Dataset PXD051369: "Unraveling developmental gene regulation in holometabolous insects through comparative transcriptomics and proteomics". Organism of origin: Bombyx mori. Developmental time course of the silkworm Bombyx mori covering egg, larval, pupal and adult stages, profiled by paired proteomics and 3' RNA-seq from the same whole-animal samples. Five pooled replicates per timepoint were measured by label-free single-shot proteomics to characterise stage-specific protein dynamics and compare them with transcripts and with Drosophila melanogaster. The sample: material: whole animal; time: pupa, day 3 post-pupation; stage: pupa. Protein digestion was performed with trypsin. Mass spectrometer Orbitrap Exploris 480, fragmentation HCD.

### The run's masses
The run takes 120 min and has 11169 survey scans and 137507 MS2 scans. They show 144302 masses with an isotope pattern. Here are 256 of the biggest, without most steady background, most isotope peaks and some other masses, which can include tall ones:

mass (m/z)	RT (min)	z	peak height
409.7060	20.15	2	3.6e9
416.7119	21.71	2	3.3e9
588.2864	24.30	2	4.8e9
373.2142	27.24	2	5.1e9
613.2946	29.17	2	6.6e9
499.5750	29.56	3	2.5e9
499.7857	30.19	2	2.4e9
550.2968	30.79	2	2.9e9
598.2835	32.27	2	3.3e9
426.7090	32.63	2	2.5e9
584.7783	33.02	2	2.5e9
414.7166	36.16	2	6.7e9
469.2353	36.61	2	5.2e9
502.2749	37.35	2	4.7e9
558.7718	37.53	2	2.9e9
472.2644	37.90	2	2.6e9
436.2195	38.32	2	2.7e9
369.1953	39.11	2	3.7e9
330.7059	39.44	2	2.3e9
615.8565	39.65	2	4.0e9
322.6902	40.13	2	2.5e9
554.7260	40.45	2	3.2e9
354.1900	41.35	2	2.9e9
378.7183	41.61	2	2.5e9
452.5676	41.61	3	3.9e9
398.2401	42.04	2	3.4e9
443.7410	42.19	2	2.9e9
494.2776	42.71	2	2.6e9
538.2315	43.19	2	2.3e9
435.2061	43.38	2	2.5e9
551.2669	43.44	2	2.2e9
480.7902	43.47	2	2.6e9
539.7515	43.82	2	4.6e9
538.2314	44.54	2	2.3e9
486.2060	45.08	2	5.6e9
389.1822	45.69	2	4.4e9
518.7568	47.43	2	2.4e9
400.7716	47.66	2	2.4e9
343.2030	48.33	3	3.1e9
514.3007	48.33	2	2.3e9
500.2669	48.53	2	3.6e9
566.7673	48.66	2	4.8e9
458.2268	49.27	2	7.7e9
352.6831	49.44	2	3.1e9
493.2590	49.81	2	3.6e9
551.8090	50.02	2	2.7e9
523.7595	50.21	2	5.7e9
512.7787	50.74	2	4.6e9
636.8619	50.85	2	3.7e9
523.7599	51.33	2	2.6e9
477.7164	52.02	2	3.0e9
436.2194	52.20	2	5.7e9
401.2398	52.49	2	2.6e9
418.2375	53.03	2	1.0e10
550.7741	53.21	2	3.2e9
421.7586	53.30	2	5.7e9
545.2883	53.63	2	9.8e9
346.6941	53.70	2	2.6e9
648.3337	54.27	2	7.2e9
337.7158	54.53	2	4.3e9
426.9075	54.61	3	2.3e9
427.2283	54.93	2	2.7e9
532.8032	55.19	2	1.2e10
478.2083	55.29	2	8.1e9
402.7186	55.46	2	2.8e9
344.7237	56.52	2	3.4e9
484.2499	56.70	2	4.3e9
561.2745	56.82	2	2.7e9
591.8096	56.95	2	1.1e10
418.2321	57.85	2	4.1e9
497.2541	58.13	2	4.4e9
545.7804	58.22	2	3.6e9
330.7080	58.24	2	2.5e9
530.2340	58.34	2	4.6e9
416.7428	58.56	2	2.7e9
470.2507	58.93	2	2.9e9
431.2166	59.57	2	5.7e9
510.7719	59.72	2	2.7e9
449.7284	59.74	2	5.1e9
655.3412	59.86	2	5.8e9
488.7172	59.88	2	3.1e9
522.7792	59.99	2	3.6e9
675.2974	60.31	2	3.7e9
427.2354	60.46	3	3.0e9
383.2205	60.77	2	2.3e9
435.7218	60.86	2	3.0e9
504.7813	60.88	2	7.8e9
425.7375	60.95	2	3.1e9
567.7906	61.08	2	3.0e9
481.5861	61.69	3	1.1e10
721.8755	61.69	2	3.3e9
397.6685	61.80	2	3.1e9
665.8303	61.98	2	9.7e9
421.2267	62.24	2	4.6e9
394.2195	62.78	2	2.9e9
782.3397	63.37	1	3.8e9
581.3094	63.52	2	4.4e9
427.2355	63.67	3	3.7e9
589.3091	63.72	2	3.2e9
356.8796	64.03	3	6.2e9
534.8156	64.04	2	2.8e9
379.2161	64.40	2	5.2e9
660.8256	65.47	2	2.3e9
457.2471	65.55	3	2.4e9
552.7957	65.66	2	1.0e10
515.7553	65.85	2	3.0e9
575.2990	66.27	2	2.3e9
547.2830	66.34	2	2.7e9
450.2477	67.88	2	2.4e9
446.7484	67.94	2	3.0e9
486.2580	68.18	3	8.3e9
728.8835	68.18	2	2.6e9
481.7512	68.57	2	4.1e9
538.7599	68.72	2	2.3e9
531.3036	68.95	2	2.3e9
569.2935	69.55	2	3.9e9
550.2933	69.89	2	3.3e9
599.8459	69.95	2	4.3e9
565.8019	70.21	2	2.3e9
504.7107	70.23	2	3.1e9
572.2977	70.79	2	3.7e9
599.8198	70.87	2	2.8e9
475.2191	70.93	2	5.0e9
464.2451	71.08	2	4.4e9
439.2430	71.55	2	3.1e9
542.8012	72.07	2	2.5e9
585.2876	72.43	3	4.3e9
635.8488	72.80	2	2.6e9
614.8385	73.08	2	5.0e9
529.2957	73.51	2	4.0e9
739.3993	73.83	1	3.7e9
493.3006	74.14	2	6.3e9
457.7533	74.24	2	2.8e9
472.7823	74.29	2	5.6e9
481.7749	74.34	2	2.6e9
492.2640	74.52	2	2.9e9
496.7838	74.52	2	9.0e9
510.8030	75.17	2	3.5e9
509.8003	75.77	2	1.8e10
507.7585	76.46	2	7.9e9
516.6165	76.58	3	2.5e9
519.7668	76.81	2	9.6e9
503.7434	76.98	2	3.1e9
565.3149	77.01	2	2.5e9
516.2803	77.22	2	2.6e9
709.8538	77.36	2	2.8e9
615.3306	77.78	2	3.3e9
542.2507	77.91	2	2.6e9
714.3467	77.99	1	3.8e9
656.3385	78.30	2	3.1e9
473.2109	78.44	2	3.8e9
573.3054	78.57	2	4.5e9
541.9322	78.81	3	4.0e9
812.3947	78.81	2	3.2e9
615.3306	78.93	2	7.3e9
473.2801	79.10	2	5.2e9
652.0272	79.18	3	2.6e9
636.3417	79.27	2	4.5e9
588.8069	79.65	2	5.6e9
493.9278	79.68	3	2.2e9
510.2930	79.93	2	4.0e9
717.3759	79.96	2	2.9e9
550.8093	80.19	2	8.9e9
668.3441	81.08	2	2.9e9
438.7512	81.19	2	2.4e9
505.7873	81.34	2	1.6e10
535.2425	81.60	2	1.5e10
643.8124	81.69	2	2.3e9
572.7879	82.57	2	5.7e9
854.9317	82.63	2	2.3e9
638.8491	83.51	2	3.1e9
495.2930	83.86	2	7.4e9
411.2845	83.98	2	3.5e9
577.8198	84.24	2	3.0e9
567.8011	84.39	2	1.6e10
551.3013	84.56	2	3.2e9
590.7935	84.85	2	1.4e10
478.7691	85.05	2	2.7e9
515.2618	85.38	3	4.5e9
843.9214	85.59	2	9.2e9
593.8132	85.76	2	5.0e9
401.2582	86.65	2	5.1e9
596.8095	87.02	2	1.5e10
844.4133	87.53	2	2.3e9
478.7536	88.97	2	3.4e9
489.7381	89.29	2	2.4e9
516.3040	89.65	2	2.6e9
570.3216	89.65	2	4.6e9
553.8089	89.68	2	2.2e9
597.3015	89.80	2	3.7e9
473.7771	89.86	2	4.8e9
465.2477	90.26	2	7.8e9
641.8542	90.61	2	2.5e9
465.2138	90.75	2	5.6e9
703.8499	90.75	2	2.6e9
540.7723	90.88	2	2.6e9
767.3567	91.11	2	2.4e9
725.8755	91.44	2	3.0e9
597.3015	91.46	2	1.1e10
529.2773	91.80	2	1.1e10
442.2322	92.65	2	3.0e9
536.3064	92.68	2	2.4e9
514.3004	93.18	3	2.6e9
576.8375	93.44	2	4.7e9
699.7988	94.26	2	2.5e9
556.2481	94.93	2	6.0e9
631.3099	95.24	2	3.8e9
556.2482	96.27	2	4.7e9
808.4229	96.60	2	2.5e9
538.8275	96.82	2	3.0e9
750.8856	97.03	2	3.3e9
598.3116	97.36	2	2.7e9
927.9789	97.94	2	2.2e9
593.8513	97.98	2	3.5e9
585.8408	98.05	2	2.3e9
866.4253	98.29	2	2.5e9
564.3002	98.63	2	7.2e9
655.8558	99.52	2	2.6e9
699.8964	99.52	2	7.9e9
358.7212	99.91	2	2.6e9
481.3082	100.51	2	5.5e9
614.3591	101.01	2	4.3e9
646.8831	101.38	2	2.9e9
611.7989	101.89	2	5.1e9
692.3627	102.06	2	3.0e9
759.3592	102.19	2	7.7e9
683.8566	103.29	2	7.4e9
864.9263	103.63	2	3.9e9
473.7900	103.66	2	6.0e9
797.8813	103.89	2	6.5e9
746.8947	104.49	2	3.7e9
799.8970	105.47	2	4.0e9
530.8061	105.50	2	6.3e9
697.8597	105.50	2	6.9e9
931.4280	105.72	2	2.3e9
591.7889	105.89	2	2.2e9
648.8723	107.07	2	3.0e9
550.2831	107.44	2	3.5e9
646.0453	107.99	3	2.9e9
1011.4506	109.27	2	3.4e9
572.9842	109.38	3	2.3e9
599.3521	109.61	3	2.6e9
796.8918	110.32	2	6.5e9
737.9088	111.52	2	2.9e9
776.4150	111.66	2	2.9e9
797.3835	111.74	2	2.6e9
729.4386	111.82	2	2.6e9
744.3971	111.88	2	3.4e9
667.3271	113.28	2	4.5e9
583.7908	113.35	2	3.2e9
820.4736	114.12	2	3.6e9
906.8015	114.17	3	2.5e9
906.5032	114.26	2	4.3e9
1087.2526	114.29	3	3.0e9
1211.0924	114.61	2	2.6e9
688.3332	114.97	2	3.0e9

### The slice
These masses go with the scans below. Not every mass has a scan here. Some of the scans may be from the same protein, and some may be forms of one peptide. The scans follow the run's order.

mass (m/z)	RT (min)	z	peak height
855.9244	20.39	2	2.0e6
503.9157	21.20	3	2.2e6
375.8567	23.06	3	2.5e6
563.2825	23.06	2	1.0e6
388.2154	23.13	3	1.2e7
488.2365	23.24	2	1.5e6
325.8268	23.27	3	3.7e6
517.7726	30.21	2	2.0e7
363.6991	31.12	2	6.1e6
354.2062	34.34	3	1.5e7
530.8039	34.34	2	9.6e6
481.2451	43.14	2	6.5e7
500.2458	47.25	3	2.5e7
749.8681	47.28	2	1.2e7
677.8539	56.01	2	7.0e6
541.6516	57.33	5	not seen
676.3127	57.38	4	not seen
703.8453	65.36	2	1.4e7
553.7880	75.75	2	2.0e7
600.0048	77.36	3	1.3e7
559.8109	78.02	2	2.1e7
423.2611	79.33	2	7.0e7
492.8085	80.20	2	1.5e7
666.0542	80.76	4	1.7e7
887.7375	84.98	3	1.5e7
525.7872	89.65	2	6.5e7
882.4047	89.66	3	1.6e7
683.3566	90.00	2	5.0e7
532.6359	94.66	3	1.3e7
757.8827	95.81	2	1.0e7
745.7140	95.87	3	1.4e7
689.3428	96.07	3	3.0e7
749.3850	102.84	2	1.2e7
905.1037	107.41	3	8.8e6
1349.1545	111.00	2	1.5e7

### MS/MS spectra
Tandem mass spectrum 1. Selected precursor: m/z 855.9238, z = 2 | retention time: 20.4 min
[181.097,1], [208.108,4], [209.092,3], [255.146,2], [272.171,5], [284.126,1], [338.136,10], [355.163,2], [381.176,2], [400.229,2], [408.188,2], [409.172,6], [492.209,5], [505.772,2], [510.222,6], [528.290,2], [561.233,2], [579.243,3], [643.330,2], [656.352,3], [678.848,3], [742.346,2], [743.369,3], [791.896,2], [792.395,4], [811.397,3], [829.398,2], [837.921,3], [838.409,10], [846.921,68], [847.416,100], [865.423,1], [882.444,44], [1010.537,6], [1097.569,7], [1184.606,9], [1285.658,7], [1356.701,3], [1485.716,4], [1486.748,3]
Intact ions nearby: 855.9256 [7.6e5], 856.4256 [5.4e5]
Sequence: QPEATSSKPEQQQPR
How sure: likely, 75%
Next best: nothing close
Marked peaks:
- 208.11: b2-H2O
- 209.09: b2-NH3
- 255.15: y2-NH3
- 272.17: y2
- 338.14: b3-NH3
- 355.16: b3
- 400.23: y3
- 408.19: b4-H2O
- 409.17: b4-NH3
- 505.77: y8++
- 510.22: b5-NH3
- 528.29: y4
- 643.33: y11++
- 656.35: y5
- 678.85: y12++
- 743.37: y13++
- 791.90: y14++
- 792.40: y14++ isotope
- 811.40: b8-H2O
- 829.40: b8
- 846.92: precursor-H2O++
- 847.42: precursor-NH3++
- 865.42: y7-NH3
- 882.44: y7
- 1010.54: y8
- 1097.57: y9
- 1184.61: y10
- 1285.66: y11
- 1356.70: y12
- 1485.72: y13

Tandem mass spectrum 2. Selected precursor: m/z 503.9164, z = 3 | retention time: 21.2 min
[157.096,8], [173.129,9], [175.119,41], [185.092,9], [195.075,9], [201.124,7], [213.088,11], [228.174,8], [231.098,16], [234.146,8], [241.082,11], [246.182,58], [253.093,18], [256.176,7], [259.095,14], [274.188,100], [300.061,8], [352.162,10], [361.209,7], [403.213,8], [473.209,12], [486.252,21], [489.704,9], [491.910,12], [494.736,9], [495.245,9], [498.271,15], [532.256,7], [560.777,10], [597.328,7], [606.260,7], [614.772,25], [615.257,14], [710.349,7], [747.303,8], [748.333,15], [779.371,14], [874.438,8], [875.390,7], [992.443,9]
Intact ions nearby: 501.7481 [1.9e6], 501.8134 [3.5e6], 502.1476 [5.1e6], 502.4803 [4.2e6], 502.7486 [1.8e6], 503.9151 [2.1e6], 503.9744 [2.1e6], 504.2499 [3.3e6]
Sequence: unidentified

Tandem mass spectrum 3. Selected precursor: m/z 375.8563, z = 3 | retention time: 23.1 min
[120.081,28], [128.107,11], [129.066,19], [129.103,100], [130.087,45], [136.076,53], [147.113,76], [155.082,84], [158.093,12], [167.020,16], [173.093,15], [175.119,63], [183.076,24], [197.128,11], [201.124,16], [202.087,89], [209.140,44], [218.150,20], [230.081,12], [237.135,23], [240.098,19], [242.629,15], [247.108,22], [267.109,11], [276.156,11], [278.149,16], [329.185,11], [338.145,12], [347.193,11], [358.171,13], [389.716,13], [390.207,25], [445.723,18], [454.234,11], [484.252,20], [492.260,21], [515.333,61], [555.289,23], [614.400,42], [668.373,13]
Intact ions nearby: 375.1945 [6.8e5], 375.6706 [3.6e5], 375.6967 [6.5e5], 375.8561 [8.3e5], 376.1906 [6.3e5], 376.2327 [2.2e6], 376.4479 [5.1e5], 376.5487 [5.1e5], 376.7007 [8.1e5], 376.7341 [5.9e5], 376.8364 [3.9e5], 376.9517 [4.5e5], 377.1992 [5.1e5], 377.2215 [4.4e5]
Sequence: EAEQLAHEAK
How sure: confident, 99%
Next best: nothing close
From: Ubiquitin thioesterase OTU (733039, A0A8R2GAI8)
Marked peaks:
- 129.10: y1-H2O
- 130.09: y1-NH3
- 147.11: y1
- 173.09: a2
- 183.08: b2-H2O
- 201.12: y2-NH3
- 218.15: y2
- 242.63: y4++
- 278.15: y5++
- 329.19: y3-H2O
- 338.15: internal AHE
- 347.19: y3
- 389.72: y7-H2O++
- 390.21: y7-NH3++
- 454.23: y8-H2O++
- 484.25: y4
- 555.29: y5
- 668.37: y6

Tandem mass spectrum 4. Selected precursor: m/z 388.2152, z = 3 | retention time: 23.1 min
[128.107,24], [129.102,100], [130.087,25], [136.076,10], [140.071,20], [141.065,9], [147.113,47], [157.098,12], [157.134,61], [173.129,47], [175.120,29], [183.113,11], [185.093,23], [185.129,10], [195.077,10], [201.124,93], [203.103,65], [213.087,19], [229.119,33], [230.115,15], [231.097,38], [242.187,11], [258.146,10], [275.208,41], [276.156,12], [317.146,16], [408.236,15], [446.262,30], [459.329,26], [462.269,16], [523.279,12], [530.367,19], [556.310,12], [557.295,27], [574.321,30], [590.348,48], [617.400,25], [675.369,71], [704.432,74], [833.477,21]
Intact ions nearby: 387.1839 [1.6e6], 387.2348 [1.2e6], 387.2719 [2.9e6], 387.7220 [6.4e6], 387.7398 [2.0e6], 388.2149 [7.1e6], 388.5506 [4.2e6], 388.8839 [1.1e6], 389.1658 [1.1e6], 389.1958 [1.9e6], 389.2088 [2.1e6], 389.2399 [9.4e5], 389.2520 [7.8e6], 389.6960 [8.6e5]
Sequence: VETESSAAIKK
How sure: confident, 99%
Next best: nothing close
From: Probable arginine--tRNA ligase, cytoplasmic (101737924, A0A8R1WK71)
Marked peaks:
- 129.10: y1-H2O
- 130.09: y1-NH3
- 147.11: y1
- 201.12: a2
- 229.12: b2
- 230.12: internal SAA
- 275.21: y2
- 317.15: internal SSAA
- 408.24: y8-H2O++
- 459.33: y4
- 523.28: y10-H2O++
- 530.37: y5
- 617.40: y6
- 704.43: y7
- 833.48: y8

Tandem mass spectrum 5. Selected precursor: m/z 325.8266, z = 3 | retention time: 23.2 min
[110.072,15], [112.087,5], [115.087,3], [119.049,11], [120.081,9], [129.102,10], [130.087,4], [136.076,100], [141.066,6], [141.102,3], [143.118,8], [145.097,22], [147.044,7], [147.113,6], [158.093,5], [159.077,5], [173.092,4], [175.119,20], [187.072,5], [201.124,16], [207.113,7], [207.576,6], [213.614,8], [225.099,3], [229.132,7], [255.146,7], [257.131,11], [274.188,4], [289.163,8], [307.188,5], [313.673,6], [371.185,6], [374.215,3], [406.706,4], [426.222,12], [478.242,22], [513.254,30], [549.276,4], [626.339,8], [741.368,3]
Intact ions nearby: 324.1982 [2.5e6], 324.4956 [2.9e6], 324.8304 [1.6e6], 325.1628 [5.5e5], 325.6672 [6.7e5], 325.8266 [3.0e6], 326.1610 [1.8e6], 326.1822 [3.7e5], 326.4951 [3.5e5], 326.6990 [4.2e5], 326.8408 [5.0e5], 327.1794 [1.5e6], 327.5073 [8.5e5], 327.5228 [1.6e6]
Sequence: YADLSHNR
How sure: confident, 99%
Next best: nothing close
From: Probable arginine--tRNA ligase, cytoplasmic (101737924, A0A8R1WK71)
Marked peaks:
- 110.07: Imm-H
- 112.09: Imm-R-NH3
- 136.08: Imm-Y
- 158.09: y1-NH3
- 159.08: internal AD-CO
- 175.12: y1
- 187.07: internal AD
- 201.12: internal LS
- 207.11: a2
- 213.61: y3++
- 225.10: internal SH
- 257.13: y4++
- 289.16: y2
- 313.67: y5++
- 371.19: y6++
- 406.71: y7++
- 426.22: y3
- 513.25: y4
- 626.34: y5
- 741.37: y6

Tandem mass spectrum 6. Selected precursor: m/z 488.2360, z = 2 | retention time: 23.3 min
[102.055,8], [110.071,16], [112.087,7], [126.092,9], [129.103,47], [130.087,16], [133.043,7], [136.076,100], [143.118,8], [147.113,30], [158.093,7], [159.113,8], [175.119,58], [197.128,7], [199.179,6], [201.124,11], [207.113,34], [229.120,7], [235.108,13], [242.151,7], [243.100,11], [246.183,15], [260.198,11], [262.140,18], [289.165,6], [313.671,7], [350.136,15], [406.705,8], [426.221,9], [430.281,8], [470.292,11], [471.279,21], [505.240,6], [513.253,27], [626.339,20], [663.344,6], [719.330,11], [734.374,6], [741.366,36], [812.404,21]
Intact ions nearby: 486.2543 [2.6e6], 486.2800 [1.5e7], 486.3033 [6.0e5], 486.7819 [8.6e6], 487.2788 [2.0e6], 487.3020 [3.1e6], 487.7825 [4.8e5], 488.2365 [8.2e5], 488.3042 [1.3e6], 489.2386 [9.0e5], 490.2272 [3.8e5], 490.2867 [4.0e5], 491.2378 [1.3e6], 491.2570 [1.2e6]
The same neutral mass as scan 5, in a different charge state and at about the same time. The peaks in common include scan 5's y1, y2, y3, y4, y5, y5++, y6 and y7++.
Sequence: YADLSHNR
How sure: confident, 99%
Next best: nothing close
From: Probable arginine--tRNA ligase, cytoplasmic (101737924, A0A8R1WK71)
Marked peaks:
- 110.07: Imm-H
- 112.09: Imm-R-NH3
- 136.08: Imm-Y
- 158.09: y1-NH3
- 175.12: y1
- 201.12: internal LS
- 207.11: a2
- 229.12: internal DL
- 235.11: b2
- 289.17: y2
- 313.67: y5++
- 350.14: b3
- 406.71: y7++
- 426.22: y3
- 513.25: y4
- 626.34: y5
- 741.37: y6
- 812.40: y7

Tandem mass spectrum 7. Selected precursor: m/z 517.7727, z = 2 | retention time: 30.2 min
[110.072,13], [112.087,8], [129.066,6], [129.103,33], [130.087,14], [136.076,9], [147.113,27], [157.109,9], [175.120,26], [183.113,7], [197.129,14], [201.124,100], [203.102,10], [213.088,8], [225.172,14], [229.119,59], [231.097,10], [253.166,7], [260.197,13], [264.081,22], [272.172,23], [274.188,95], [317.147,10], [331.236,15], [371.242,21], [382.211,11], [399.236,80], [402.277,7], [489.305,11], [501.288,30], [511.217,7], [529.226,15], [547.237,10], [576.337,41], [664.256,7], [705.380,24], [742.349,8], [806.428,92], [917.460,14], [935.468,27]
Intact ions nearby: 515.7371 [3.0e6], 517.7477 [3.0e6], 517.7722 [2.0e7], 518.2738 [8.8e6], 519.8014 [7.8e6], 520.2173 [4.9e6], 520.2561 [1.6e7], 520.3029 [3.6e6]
Compared with scan 4, this peptide measures about 128.09 Da lighter. Recurring here: scan 4's b2 and y1. Shifted by that mass: scan 4's y4 to 331.24 (y3 here), y6 to 489.31 (y5 here), y7 to 576.34 (y6 here), y8 to 705.38 (y7 here).
Sequence: VETESSAAIK
How sure: confident, 99%
Next best: nothing close
From: Probable arginine--tRNA ligase, cytoplasmic (101737924, A0A8R1WK71)
Marked peaks:
- 129.10: y1-H2O
- 130.09: y1-NH3
- 147.11: y1
- 201.12: a2
- 203.10: internal ET-CO
- 213.09: internal ET-H2O
- 229.12: b2
- 231.10: internal ET
- 260.20: y2
- 317.15: internal SSAA
- 331.24: y3
- 489.31: y5
- 576.34: y6
- 705.38: y7
- 806.43: y8
- 917.46: y9-H2O
- 935.47: y9

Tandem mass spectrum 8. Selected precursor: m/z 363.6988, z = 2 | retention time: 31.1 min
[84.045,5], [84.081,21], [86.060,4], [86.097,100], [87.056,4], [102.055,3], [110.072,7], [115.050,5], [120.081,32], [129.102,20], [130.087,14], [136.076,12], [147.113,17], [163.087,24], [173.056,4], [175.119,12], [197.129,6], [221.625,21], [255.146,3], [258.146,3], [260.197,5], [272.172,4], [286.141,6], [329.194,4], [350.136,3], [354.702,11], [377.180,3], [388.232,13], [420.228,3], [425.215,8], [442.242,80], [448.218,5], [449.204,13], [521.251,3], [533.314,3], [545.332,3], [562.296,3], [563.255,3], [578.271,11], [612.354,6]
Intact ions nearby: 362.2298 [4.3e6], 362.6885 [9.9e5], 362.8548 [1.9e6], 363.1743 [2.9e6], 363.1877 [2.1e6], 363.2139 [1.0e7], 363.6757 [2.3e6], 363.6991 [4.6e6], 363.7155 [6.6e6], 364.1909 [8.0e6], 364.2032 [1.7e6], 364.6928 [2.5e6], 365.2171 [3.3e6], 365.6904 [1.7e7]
Sequence: unidentified

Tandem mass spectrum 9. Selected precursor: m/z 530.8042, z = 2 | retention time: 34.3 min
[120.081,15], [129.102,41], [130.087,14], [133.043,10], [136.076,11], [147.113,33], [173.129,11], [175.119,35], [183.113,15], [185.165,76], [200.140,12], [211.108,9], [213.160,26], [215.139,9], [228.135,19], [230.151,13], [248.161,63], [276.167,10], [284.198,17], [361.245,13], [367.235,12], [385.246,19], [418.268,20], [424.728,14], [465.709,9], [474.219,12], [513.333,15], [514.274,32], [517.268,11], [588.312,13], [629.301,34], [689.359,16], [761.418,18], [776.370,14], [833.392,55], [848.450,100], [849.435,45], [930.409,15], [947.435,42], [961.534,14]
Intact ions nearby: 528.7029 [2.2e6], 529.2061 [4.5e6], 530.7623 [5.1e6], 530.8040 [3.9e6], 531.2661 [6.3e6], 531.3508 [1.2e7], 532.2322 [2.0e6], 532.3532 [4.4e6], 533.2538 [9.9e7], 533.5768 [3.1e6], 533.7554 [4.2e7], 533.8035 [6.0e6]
Sequence: VLSSEELKR
How sure: confident, 99%
Next best: nothing close
From: Probable arginine--tRNA ligase, cytoplasmic (101737924, A0A8R1WK71)
Marked peaks:
- 175.12: y1
- 185.17: a2
- 213.16: b2
- 424.73: y7++
- 761.42: y6
- 848.45: y7
- 961.53: y8
Another precursor seems to contribute: INGFDTHTR/2 at m/z 530.76, with b2 228.14, y2 276.17, y4 514.27, y5 629.30, y6 776.37, y7 833.39, y8 947.44

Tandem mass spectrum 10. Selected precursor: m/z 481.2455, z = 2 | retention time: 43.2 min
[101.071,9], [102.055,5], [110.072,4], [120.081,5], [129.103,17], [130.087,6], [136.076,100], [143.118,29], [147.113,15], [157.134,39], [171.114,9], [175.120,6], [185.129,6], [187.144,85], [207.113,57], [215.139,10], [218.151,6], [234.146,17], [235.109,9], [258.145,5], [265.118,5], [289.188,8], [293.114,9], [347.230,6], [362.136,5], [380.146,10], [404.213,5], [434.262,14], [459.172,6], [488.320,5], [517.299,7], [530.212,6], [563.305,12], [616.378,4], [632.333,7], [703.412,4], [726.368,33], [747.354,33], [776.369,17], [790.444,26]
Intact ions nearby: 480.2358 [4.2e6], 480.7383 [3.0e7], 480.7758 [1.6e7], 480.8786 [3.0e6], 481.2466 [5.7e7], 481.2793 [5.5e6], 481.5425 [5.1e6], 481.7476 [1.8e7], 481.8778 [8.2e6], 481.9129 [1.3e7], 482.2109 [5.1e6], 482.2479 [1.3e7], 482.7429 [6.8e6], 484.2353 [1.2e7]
Sequence: AIEEELEK selected as M+1
How sure: unlikely, 30%
Next best: nothing close
From: Probable arginine--tRNA ligase, cytoplasmic (101737924, A0A8R1WK71), if the peptide is right
Marked peaks:
- 102.06: Imm-E
- 129.10: y1-H2O
- 130.09: y1-NH3
- 147.11: y1
- 157.13: a2
- 185.13: b2
- 258.15: y2-H2O
- 776.37: y6

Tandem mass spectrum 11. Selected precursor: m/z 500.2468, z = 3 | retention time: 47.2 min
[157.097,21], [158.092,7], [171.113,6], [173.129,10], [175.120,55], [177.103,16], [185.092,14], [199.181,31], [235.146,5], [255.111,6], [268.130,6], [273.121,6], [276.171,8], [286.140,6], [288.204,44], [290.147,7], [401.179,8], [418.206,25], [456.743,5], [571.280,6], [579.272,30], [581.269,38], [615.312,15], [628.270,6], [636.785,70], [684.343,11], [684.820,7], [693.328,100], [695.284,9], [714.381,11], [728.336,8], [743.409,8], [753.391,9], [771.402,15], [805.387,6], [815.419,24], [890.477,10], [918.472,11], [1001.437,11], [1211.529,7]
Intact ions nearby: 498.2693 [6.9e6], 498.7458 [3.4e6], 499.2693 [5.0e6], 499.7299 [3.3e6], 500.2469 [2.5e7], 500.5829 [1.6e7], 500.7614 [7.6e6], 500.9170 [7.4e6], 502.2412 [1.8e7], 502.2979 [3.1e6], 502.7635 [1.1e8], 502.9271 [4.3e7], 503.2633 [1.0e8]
Sequence: IIDRGESFYQDR
How sure: confident, 99%
Next best: nothing close
From: Probable arginine--tRNA ligase, cytoplasmic (101737924, A0A8R1WK71)
Marked peaks:
- 158.09: y1-NH3
- 175.12: y1
- 199.18: a2
- 273.12: y2-NH3
- 290.15: y2
- 401.18: y3-NH3
- 418.21: y3
- 579.27: y9++
- 581.27: y4
- 628.27: y10-NH3++
- 636.79: y10++
- 684.82: y11-NH3++
- 693.33: y11++
- 728.34: y5
- 743.41: a7
- 753.39: b7-H2O
- 771.40: b7
- 890.48: a8
- 918.47: b8
- 1001.44: y8

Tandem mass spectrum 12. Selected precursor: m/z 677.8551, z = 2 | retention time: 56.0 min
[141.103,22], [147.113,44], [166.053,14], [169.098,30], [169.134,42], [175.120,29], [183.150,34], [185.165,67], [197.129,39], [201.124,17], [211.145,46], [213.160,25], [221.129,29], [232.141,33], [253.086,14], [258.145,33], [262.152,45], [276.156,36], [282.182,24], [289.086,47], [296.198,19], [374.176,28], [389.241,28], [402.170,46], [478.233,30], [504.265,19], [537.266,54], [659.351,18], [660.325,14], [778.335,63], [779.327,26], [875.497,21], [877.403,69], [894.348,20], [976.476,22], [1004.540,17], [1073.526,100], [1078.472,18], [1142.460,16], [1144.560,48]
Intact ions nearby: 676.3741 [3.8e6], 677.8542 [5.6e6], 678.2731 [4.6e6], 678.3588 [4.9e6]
Sequence: LPAPVVSEANDSR
How sure: confident, 99%
Next best: nothing close
From: Nuclear pore complex protein Nup153 (A0A8R2GBJ6)
Marked peaks:
- 175.12: y1
- 183.15: a2
- 211.15: b2
- 262.15: y2
- 282.18: b3
- 296.20: internal PVV
- 537.27: y10++
- 778.34: y7
- 877.40: y8
- 976.48: y9
- 1073.53: y10
- 1144.56: y11

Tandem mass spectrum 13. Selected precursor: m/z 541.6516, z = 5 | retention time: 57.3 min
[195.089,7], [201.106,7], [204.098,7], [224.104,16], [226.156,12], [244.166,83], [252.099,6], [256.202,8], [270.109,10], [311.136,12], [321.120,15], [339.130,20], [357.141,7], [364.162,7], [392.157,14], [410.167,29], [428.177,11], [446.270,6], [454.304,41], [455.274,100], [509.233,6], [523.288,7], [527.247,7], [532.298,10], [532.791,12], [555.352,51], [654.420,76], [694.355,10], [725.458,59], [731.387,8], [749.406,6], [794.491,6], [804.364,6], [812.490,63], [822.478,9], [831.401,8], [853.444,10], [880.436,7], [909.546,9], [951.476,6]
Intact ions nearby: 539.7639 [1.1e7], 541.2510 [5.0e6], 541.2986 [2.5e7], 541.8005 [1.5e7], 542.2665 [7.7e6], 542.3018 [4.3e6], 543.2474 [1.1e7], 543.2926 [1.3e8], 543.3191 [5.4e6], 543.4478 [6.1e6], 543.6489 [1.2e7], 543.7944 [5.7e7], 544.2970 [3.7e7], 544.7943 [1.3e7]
Sequence: LAGHDFYIMHGNADDNVHYQNAAK selected as M+3
How sure: possible, 50%
Next best: LAGHDFYIMHGN[Deamidated]ADDNVHYQNAAK selected as M+2 (unlikely, 5%)
From: Venom dipeptidyl peptidase 4 (100270778, A0A8R2R648), if the peptide is right
Marked peaks (top candidate):
- 694.36: y6
- 804.36: b7
- 831.40: y7

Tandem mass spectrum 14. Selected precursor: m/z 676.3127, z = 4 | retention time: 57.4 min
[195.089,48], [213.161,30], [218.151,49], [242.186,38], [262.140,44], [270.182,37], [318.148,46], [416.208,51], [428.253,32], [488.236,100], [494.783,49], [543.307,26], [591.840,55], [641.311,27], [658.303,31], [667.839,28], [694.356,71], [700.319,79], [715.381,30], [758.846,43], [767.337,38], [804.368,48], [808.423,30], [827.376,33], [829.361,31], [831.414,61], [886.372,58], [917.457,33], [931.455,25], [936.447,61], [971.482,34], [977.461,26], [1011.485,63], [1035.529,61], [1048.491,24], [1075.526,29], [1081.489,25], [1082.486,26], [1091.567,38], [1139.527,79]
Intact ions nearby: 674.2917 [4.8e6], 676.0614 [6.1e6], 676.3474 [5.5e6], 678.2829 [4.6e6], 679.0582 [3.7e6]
Sequence: LAGHDFYIMHGNADDNVHYQNAAK selected as M+1
How sure: probable, 90%
Next best: nothing close
From: Venom dipeptidyl peptidase 4 (100270778, A0A8R2R648)
Marked peaks:
- 218.15: y2
- 416.21: y7++
- 641.31: b6
- 694.36: y6
- 758.85: y14++
- 804.37: b7
- 827.38: y15++
- 829.36: b15++
- 831.41: y7
- 917.46: b8
- 1048.49: b9

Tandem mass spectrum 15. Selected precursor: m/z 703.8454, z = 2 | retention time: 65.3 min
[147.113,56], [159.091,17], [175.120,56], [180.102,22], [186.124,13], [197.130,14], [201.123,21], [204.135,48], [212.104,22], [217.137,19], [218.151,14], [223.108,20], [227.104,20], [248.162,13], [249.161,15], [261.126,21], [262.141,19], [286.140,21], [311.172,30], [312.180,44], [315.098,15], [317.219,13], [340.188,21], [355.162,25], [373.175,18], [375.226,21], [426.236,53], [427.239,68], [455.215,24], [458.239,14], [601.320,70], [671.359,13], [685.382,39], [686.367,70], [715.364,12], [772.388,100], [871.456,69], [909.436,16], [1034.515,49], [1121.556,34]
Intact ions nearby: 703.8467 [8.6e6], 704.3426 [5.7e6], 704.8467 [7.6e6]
Sequence: GDLSYVGNPELDK
How sure: confident, 99%
Next best: nothing close
From: Probable arginine--tRNA ligase, cytoplasmic (101737924, A0A8R1WK71)
Marked peaks:
- 147.11: y1
- 262.14: y2
- 286.14: b3
- 340.19: internal PEL
- 355.16: b4-H2O
- 373.18: b4
- 375.23: y3
- 455.22: internal PELD
- 601.32: y5
- 715.36: y6
- 772.39: y7
- 871.46: y8
- 1034.52: y9
- 1121.56: y10

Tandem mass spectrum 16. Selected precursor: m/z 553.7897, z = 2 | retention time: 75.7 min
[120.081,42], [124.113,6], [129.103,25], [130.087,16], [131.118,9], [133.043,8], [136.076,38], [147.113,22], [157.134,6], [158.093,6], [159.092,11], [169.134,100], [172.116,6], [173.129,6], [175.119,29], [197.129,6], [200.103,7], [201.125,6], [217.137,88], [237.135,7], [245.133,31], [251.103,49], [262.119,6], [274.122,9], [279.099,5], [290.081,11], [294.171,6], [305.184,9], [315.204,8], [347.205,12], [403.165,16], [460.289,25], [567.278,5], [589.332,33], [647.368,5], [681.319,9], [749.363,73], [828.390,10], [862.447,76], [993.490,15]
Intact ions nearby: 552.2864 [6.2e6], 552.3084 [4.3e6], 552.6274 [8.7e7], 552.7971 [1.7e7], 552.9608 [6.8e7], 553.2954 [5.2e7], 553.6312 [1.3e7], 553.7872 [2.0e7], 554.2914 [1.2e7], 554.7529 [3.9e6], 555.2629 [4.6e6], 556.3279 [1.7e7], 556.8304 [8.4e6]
Sequence: LMLC[Carbamidomethyl]EITAR
How sure: confident, 99%
Next best: nothing close
From: Probable arginine--tRNA ligase, cytoplasmic (101737924, A0A8R1WK71)
Marked peaks:
- 133.04: Imm-C(cam)
- 158.09: y1-NH3
- 175.12: y1
- 217.14: a2
- 245.13: b2
- 274.12: internal LC[Carbamidomethyl]
- 290.08: internal C[Carbamidomethyl]E
- 347.21: y3
- 403.17: internal LC[Carbamidomethyl]E
- 460.29: y4
- 589.33: y5
- 749.36: y6
- 862.45: y7
- 993.49: y8

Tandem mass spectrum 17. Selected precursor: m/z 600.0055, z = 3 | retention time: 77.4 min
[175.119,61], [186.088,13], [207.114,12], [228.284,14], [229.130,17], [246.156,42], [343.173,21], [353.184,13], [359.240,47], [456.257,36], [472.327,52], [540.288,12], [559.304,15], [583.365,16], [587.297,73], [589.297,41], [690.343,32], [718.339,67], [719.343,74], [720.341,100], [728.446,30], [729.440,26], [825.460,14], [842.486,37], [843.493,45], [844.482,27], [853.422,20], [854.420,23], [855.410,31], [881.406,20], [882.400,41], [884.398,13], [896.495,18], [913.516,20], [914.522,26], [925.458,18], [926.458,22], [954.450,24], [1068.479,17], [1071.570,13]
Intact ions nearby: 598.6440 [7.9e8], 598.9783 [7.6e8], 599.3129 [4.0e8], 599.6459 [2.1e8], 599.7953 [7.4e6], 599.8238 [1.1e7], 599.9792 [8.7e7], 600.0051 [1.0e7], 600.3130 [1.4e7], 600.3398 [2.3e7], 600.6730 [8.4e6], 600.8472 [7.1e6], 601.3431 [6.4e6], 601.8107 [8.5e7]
Sequence: unknown
Part of the spectrum fits: RGEIMMYANQQLLAR/3 at m/z 598.64, with y1 175.12, y2 246.16, b3 343.17, y3 359.24, b4 456.26, y4 472.33, b5 587.30, b6 718.34, y6 728.45, y7 842.49, b7 881.41, y8 913.52

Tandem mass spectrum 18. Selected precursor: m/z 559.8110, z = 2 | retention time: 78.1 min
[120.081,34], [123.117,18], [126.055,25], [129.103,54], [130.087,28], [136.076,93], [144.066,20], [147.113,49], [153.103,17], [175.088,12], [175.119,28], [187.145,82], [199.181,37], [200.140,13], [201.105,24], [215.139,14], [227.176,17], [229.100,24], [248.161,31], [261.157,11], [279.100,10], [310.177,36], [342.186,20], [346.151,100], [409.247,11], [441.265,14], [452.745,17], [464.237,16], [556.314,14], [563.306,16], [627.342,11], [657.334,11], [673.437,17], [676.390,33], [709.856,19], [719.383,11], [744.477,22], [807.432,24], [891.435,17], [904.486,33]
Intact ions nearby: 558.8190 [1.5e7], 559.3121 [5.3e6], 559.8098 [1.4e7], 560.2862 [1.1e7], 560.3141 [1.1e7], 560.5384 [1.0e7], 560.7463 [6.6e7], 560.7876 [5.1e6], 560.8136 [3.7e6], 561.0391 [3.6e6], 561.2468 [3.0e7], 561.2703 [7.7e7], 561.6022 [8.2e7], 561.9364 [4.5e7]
Sequence: TLPMLVTDTK
How sure: confident, 99%
Next best: nothing close
From: Probable arginine--tRNA ligase, cytoplasmic (101737924, A0A8R1WK71)
Marked peaks:
- 129.10: y1-H2O
- 130.09: y1-NH3
- 147.11: y1
- 187.15: a2
- 215.14: b2
- 248.16: y2
- 342.19: internal LPM
- 452.75: y8++
- 464.24: y4
- 556.31: b5
- 563.31: y5
- 657.33: internal PMLVTD
- 676.39: y6
- 807.43: y7
- 904.49: y8

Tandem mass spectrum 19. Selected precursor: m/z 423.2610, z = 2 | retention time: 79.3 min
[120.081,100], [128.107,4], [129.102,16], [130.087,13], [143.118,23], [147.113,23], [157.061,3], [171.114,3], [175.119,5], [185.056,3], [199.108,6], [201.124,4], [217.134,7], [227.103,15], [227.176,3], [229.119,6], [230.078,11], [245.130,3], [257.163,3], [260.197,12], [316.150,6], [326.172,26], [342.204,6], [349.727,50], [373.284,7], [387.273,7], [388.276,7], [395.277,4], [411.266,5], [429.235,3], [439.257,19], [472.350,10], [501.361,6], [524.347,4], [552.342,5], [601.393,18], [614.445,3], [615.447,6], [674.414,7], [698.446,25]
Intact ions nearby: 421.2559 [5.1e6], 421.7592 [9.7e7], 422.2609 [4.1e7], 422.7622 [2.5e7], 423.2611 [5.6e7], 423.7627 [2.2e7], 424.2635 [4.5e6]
Sequence: FPEVILK
How sure: confident, 99%
Next best: nothing close
From: Probable arginine--tRNA ligase, cytoplasmic (101737924, A0A8R1WK71)
Marked peaks:
- 120.08: Imm-F
- 129.10: y1-H2O
- 130.09: y1-NH3
- 147.11: y1
- 199.11: internal PE-CO
- 201.12: internal EV-CO
- 217.13: a2
- 227.10: internal PE
- 227.18: internal IL
- 229.12: internal EV
- 245.13: b2
- 260.20: y2
- 326.17: internal PEV
- 342.20: internal EVI
- 349.73: y6++
- 373.28: y3
- 439.26: internal PEVI
- 472.35: y4
- 552.34: internal PEVIL
- 601.39: y5
- 698.45: y6

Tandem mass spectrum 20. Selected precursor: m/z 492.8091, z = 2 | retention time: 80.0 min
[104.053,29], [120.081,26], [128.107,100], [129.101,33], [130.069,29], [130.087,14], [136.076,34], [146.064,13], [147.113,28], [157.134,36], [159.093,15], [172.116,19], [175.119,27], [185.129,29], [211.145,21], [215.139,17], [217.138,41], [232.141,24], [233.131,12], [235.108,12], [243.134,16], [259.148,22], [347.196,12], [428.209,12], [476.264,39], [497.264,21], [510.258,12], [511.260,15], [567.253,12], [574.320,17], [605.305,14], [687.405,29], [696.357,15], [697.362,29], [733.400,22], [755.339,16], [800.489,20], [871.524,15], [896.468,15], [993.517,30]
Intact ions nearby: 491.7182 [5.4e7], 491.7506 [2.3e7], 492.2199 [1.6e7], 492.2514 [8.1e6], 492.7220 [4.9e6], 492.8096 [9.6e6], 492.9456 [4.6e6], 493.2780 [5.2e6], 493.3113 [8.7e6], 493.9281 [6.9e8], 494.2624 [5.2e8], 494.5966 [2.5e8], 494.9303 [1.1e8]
Sequence: LAILENAIK
How sure: probable, 95%
Next best: nothing close
From: Probable arginine--tRNA ligase, cytoplasmic (101737924, A0A8R1WK71)
Marked peaks:
- 129.10: y1-H2O
- 130.09: y1-NH3
- 147.11: y1
- 157.13: a2
- 185.13: b2
- 574.32: y5
- 687.41: y6
- 800.49: y7
- 871.52: y8

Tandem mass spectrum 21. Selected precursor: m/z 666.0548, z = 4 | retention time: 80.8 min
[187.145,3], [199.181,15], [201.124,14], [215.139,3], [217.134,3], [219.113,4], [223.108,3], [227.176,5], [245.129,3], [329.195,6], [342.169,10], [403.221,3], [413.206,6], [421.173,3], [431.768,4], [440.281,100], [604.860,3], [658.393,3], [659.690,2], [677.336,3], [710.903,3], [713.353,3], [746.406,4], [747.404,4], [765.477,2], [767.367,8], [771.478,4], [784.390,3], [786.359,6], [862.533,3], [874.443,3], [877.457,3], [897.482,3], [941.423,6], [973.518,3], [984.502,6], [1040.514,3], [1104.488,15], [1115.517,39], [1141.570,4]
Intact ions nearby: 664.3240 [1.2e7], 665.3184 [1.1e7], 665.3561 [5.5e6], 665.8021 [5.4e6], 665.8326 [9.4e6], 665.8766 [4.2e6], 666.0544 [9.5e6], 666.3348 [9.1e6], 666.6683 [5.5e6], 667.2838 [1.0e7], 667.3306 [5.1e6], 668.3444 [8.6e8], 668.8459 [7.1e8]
Sequence: DIPFEQM[Oxidation]SYPDEAHSLAGVNMHR selected as M+1
How sure: possible, 50%
Next best: DIP[Oxidation]FEQMSYPDEAHSLAGVNMHR selected as M+1 (unlikely, 10%)
From: Venom dipeptidyl peptidase 4 (100270778, A0A8R2R648), if the peptide is right
Marked peaks (top candidate):
- 201.12: a2
- 713.35: y6
- 767.37: y14++
- 784.39: y7
- 897.48: y8
- 984.50: y9

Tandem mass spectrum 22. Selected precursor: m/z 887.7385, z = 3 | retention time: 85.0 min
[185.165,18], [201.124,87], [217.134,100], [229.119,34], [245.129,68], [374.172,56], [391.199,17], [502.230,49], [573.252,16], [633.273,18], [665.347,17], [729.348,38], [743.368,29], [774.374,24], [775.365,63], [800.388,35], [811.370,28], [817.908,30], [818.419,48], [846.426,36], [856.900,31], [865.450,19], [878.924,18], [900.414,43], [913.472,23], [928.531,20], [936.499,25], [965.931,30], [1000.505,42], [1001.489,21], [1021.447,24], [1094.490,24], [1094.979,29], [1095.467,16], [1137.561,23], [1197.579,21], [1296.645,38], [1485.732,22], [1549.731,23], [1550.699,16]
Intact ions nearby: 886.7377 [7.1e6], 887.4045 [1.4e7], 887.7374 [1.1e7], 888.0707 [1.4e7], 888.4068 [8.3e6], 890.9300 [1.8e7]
Sequence: DIPFEQMSYPDEAHSLAGVNM[Oxidation]HR selected as M+1
How sure: probable, 90%
Next best: DIPFEQMSYPDEAHSLAGVNMH[Oxidation]R selected as M+1 (unlikely, 5%)
From: Venom dipeptidyl peptidase 4 (100270778, A0A8R2R648)
Marked peaks (top candidate):
- 201.12: a2
- 217.13: internal PF-CO
- 229.12: b2
- 245.13: internal PF
- 374.17: internal PFE
- 502.23: internal PFEQ
- 573.25: y4
- 633.27: internal PFEQM
- 665.35: y6-CH4SO
- 729.35: y6
- 743.37: y14-CH4SO++
- 775.37: y14++
- 800.39: y7
- 811.37: y21+++
- 856.90: y15++
- 900.41: y16++
- 913.47: y8
- 936.50: y9-CH4SO
- 965.93: y17++
- 1000.51: y9
- 1021.45: y18-NH3++
- 1094.49: y19++
- 1137.56: y10
- 1485.73: y14-CH4SO
- 1549.73: y14

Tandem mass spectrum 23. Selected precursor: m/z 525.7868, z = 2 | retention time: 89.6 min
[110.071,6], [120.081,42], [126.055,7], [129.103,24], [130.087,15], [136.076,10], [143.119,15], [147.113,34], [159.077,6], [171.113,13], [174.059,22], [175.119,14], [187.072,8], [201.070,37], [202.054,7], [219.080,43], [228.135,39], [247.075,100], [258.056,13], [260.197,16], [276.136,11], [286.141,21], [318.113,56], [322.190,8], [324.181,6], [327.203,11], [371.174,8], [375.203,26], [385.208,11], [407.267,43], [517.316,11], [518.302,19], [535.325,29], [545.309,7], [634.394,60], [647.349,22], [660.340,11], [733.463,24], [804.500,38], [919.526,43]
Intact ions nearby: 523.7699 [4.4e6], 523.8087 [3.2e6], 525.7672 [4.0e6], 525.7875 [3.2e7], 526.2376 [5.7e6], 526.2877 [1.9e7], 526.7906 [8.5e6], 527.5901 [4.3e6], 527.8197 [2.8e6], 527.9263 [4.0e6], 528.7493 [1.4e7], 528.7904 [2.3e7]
Sequence: MDAVVQFLK
How sure: confident, 99%
Next best: nothing close
From: Probable arginine--tRNA ligase, cytoplasmic (101737924, A0A8R1WK71)
Marked peaks:
- 120.08: Imm-F
- 129.10: y1-H2O
- 130.09: y1-NH3
- 143.12: internal AV-CO
- 147.11: y1
- 159.08: internal DA-CO
- 171.11: internal AV
- 187.07: internal DA
- 219.08: a2
- 228.14: internal VQ
- 247.08: b2
- 260.20: y2
- 276.14: internal QF
- 286.14: internal DAV
- 318.11: b3
- 327.20: internal VVQ
- 375.20: internal VQF
- 385.21: internal DAVV
- 407.27: y3
- 517.32: y4-H2O
- 518.30: y4-NH3
- 535.33: y4
- 634.39: y5
- 733.46: y6
- 804.50: y7
- 919.53: y8

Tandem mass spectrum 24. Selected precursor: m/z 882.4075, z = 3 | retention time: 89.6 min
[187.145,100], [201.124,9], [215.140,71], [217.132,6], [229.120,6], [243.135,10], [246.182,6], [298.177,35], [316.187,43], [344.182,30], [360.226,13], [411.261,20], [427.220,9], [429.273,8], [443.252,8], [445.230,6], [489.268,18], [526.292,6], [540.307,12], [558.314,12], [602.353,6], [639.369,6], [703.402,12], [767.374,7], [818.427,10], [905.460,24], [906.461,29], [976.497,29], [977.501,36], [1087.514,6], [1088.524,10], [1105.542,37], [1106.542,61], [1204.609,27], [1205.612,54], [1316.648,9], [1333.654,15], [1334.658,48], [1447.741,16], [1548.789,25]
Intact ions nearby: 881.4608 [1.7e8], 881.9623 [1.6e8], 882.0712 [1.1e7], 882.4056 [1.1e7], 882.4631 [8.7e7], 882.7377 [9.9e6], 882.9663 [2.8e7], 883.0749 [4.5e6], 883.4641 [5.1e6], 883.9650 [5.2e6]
Sequence: DIPFEQMSYPDEAHSLAGVNMHR selected as M+1
How sure: possible, 40%
Next best: nothing close
From: Venom dipeptidyl peptidase 4 (100270778, A0A8R2R648), if the peptide is right
Marked peaks:
- 201.12: a2
- 229.12: b2
- 298.18: a3
- 767.37: y14++

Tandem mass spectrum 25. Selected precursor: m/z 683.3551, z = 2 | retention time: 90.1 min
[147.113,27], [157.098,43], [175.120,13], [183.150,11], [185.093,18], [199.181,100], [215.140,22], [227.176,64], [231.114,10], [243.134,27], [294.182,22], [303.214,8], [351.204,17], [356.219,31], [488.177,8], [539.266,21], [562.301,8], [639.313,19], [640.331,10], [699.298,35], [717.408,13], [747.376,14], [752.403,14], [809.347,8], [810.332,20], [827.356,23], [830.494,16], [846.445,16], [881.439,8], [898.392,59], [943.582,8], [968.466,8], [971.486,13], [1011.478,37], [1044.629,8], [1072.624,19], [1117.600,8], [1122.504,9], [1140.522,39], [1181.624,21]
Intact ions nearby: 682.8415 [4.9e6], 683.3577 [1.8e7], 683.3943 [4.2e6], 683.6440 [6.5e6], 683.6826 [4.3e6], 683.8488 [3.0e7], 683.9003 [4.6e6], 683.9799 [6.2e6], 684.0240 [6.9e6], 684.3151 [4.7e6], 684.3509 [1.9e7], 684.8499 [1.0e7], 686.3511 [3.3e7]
Sequence: SPPISDLQAFYK
How sure: probable, 90%
Next best: nothing close
From: Probable arginine--tRNA ligase, cytoplasmic (101737924, A0A8R1WK71)
Marked peaks:
- 147.11: y1
- 157.10: a2
- 185.09: b2
- 639.31: y5-NH3
- 752.40: y6-NH3
- 971.49: y8
- 1181.62: y10

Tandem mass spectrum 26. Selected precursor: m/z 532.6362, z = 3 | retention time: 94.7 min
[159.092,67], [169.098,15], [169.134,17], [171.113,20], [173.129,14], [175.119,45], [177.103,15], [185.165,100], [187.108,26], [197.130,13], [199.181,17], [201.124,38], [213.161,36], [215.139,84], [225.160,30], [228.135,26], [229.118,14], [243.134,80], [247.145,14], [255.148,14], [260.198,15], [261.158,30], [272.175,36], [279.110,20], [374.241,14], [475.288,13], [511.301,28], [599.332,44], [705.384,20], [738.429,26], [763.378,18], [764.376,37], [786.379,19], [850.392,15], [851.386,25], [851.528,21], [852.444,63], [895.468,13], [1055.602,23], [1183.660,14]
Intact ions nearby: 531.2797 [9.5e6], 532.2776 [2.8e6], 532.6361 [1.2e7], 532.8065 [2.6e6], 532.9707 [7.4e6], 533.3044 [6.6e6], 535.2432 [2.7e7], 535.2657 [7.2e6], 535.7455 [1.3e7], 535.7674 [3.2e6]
Sequence: IEVAGAGFLNIHLNK
How sure: confident, 99%
Next best: nothing close
From: Probable arginine--tRNA ligase, cytoplasmic (101737924, A0A8R1WK71)
Marked peaks:
- 215.14: a2
- 228.14: internal VAG
- 243.13: b2
- 261.16: y2
- 374.24: y3
- 511.30: y4
- 738.43: y6
- 1055.60: y9
- 1183.66: y11

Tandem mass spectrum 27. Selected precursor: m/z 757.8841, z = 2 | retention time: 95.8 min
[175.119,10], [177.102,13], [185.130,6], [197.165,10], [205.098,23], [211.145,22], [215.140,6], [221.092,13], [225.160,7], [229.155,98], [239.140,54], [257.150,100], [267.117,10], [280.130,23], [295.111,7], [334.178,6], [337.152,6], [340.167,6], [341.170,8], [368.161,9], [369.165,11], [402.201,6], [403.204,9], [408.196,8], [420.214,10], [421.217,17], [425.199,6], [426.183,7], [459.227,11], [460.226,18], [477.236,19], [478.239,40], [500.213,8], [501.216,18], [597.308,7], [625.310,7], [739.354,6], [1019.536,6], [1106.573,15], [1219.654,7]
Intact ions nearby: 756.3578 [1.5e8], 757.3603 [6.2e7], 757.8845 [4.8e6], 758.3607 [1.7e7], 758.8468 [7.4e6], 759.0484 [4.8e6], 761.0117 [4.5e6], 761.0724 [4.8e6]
Sequence: M[Oxidation]FLSSISDISIER selected as M+1
How sure: likely, 70%
Next best: nothing close
From: Ubiquitin thioesterase OTU (733039, A0A8R2GAI8), if the peptide is right
Marked peaks:
- 175.12: y1
- 267.12: a2
- 295.11: b2
- 408.20: b3
- 1019.54: y9
- 1106.57: y10
- 1219.65: y11

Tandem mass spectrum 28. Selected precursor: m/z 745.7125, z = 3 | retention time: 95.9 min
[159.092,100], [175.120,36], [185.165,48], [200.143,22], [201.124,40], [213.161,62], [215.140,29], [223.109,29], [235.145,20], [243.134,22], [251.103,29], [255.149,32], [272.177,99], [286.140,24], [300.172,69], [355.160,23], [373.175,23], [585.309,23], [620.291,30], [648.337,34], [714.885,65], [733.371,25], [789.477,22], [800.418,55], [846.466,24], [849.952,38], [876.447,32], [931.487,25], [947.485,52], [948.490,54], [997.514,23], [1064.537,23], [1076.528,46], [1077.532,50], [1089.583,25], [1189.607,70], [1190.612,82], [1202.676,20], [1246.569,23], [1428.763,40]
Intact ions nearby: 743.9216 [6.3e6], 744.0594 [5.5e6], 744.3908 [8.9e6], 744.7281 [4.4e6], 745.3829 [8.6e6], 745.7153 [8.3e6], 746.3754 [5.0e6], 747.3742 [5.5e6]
Sequence: GDLSYVGNPELDKLLTENEK selected as M+1
How sure: confident, 99%
Next best: nothing close
From: Probable arginine--tRNA ligase, cytoplasmic (101737924, A0A8R1WK71)
Marked peaks:
- 286.14: b3
- 355.16: b4-H2O
- 373.18: b4
- 620.29: y5
- 714.89: y12++
- 733.37: y6
- 800.42: y14++
- 846.47: y7
- 849.95: y15++
- 931.49: y16++
- 1089.58: y9
- 1202.68: y10
- 1428.76: y12

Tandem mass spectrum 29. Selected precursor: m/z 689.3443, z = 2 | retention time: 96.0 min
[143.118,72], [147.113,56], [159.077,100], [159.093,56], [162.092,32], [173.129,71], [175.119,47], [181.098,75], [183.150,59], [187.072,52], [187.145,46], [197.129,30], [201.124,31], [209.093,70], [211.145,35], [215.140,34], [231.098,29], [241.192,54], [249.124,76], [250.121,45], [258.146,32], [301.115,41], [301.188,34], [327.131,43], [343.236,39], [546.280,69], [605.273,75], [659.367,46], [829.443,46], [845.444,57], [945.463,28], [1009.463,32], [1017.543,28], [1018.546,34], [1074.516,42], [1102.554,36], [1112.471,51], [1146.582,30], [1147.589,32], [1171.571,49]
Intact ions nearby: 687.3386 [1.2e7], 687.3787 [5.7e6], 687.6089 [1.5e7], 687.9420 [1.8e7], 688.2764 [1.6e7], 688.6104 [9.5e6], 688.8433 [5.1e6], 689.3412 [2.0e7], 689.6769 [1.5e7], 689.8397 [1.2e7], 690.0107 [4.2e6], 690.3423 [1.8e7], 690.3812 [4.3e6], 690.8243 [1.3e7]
Sequence: not identified

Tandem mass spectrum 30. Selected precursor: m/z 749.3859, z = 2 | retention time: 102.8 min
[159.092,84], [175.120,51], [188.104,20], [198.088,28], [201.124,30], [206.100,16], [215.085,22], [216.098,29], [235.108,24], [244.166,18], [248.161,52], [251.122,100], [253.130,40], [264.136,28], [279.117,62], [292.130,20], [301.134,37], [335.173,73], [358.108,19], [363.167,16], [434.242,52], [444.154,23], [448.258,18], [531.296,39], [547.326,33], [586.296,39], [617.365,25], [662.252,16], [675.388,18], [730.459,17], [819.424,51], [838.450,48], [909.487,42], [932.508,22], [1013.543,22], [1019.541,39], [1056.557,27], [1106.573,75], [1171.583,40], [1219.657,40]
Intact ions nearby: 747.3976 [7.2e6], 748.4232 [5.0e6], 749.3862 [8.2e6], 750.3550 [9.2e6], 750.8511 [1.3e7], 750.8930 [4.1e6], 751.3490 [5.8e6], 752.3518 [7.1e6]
Sequence: MFLSSISDISIER
How sure: confident, 99%
Next best: nothing close
From: Ubiquitin thioesterase OTU (733039, A0A8R2GAI8)
Marked peaks:
- 175.12: y1
- 251.12: a2
- 279.12: b2
- 617.37: y5
- 819.42: y7
- 932.51: y8
- 1019.54: y9
- 1106.57: y10
- 1219.66: y11

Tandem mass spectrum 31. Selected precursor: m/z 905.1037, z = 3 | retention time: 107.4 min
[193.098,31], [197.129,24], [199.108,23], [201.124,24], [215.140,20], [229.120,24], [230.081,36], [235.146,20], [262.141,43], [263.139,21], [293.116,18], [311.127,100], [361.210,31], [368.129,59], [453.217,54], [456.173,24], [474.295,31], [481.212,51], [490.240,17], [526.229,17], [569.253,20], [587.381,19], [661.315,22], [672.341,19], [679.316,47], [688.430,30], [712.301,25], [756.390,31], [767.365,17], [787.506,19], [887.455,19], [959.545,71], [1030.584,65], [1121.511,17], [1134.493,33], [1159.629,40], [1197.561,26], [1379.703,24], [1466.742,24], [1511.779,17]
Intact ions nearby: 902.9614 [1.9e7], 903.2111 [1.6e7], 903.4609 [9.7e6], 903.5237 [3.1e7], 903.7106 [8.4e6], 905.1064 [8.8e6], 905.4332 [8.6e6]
Sequence: YM[Oxidation]GLPTPEDNLSGYEAGDVTLLVDK
How sure: confident, 99%
Next best: nothing close
From: Venom dipeptidyl peptidase 4 (100270778, A0A8R2R648)
Marked peaks:
- 197.13: internal TL-H2O
- 199.11: internal PT
- 201.12: internal LS
- 215.14: internal TL
- 262.14: y2
- 293.12: internal YE
- 361.21: y3
- 368.13: b3
- 453.22: a4
- 456.17: internal PEDN
- 474.30: y4
- 481.21: b4
- 587.38: y5
- 679.32: b6
- 688.43: y6
- 787.51: y7
- 959.55: y9
- 1030.58: y10
- 1134.49: b10
- 1159.63: y11
- 1379.70: y13
- 1466.74: y14

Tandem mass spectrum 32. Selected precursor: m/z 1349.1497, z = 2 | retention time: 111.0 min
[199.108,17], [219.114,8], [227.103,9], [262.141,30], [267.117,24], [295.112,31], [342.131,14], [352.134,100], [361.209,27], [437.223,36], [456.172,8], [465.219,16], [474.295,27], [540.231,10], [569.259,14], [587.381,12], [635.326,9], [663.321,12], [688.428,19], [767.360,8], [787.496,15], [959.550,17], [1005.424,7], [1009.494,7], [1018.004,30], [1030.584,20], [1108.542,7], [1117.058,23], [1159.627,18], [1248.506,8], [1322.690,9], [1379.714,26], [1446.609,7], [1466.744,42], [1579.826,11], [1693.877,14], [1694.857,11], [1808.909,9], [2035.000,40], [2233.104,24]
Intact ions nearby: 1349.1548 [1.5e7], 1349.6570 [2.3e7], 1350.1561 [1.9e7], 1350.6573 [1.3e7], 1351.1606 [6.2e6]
Relative to scan 31, the neutral mass is about 16.00 Da lighter. Shared peaks include scan 31's y5, y6, y7, y9, y10, y11, y13 and y14. Shifted by that mass: scan 31's b3 to 352.13, b4 to 465.22, b6 to 663.32.
Sequence: YMGLPTPEDNLSGYEAGDVTLLVDK
How sure: confident, 99%
Next best: nothing close
From: Venom dipeptidyl peptidase 4 (100270778, A0A8R2R648)
Marked peaks:
- 199.11: internal PT
- 227.10: internal PE
- 262.14: y2
- 267.12: a2
- 295.11: b2
- 342.13: internal PED
- 352.13: b3
- 361.21: y3
- 437.22: a4
- 456.17: internal PEDN
- 465.22: b4
- 474.30: y4
- 540.23: internal PTPED
- 569.26: internal PEDNL
- 587.38: y5
- 635.33: a6
- 663.32: b6
- 688.43: y6
- 787.50: y7
- 959.55: y9
- 1009.49: y19-NH3++
- 1018.00: y19++
- 1030.58: y10
- 1108.54: y21-NH3++
- 1117.06: y21++
- 1159.63: y11
- 1322.69: y12
- 1379.71: y13
- 1466.74: y14
- 1579.83: y15
- 1693.88: y16
- 1808.91: y17
- 2035.00: y19
- 2233.10: y21

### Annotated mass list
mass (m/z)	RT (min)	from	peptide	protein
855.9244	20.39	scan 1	QPEATSSKPEQQQPR (uncertain)	-
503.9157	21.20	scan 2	no label	-
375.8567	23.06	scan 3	EAEQLAHEAK	Ubiquitin thioesterase OTU (A0A8R2GAI8)
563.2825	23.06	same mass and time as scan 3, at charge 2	EAEQLAHEAK	Ubiquitin thioesterase OTU (A0A8R2GAI8)
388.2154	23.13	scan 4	VETESSAAIKK	Probable arginine--tRNA ligase, cytoplasmic (A0A8R1WK71)
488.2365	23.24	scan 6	YADLSHNR	Probable arginine--tRNA ligase, cytoplasmic (A0A8R1WK71)
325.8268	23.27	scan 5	YADLSHNR	Probable arginine--tRNA ligase, cytoplasmic (A0A8R1WK71)
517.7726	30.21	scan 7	VETESSAAIK	Probable arginine--tRNA ligase, cytoplasmic (A0A8R1WK71)
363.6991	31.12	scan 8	no label	-
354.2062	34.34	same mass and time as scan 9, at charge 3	VLSSEELKR	Probable arginine--tRNA ligase, cytoplasmic (A0A8R1WK71)
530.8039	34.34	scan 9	VLSSEELKR	Probable arginine--tRNA ligase, cytoplasmic (A0A8R1WK71)
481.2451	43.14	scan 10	AIEEELEK selected as M+1 (only a guess)	Probable arginine--tRNA ligase, cytoplasmic (A0A8R1WK71), if the peptide is right
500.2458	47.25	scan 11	IIDRGESFYQDR	Probable arginine--tRNA ligase, cytoplasmic (A0A8R1WK71)
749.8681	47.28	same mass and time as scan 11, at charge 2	IIDRGESFYQDR	Probable arginine--tRNA ligase, cytoplasmic (A0A8R1WK71)
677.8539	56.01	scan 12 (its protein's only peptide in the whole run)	LPAPVVSEANDSR	Nuclear pore complex protein Nup153 (A0A8R2GBJ6) (rests on one peptide)
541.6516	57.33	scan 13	LAGHDFYIMHGNADDNVHYQNAAK selected as M+3 (only a guess)	Venom dipeptidyl peptidase 4 (A0A8R2R648), if the peptide is right
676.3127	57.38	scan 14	LAGHDFYIMHGNADDNVHYQNAAK selected as M+1	Venom dipeptidyl peptidase 4 (A0A8R2R648)
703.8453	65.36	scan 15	GDLSYVGNPELDK	Probable arginine--tRNA ligase, cytoplasmic (A0A8R1WK71)
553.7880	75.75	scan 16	LMLC[Carbamidomethyl]EITAR	Probable arginine--tRNA ligase, cytoplasmic (A0A8R1WK71)
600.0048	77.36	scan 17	no label	-
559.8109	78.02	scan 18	TLPMLVTDTK	Probable arginine--tRNA ligase, cytoplasmic (A0A8R1WK71)
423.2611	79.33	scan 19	FPEVILK	Probable arginine--tRNA ligase, cytoplasmic (A0A8R1WK71)
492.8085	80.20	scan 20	LAILENAIK	Probable arginine--tRNA ligase, cytoplasmic (A0A8R1WK71)
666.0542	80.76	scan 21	DIPFEQM[Oxidation]SYPDEAHSLAGVNMHR selected as M+1 (only a guess)	Venom dipeptidyl peptidase 4 (A0A8R2R648), if the peptide is right
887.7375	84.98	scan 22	DIPFEQMSYPDEAHSLAGVNM[Oxidation]HR selected as M+1 (site uncertain)	Venom dipeptidyl peptidase 4 (A0A8R2R648)
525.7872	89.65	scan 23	MDAVVQFLK	Probable arginine--tRNA ligase, cytoplasmic (A0A8R1WK71)
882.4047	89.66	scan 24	DIPFEQMSYPDEAHSLAGVNMHR selected as M+1 (only a guess)	Venom dipeptidyl peptidase 4 (A0A8R2R648), if the peptide is right
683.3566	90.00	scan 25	SPPISDLQAFYK	Probable arginine--tRNA ligase, cytoplasmic (A0A8R1WK71)
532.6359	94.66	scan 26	IEVAGAGFLNIHLNK	Probable arginine--tRNA ligase, cytoplasmic (A0A8R1WK71)
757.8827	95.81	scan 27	M[Oxidation]FLSSISDISIER selected as M+1 (uncertain)	Ubiquitin thioesterase OTU (A0A8R2GAI8), if the peptide is right
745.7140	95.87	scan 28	GDLSYVGNPELDKLLTENEK selected as M+1	Probable arginine--tRNA ligase, cytoplasmic (A0A8R1WK71)
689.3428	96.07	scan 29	no label	-
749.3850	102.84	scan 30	MFLSSISDISIER	Ubiquitin thioesterase OTU (A0A8R2GAI8)
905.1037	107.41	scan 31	YM[Oxidation]GLPTPEDNLSGYEAGDVTLLVDK	Venom dipeptidyl peptidase 4 (A0A8R2R648)
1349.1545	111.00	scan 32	YMGLPTPEDNLSGYEAGDVTLLVDK	Venom dipeptidyl peptidase 4 (A0A8R2R648)

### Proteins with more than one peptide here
- Scans 3 and 30: 2 peptides of Ubiquitin thioesterase OTU (733039, A0A8R2GAI8). These scans cover residues 31-43 and 257-266 of its 309 residues. Scan 27 may belong here too.
- Scans 4, 5, 6, 7, 9, 11, 15, 16, 18, 19, 20, 23, 25, 26 and 28: 14 peptides of Probable arginine--tRNA ligase, cytoplasmic (101737924, A0A8R1WK71). These scans cover residues 33-52, 57-76, 82-91, 178-192, 286-297, 353-373, 509-517, 529-536, 605-611 and 658-666 of its 683 residues. Scan 10 may belong here too.
- Scans 14, 22, 31 and 32: 3 peptides of Venom dipeptidyl peptidase 4 (100270778, A0A8R2R648). These scans cover residues 1497-1545 and 1554-1576 of its 1590 residues. Scans 13, 21 and 24 may belong here too.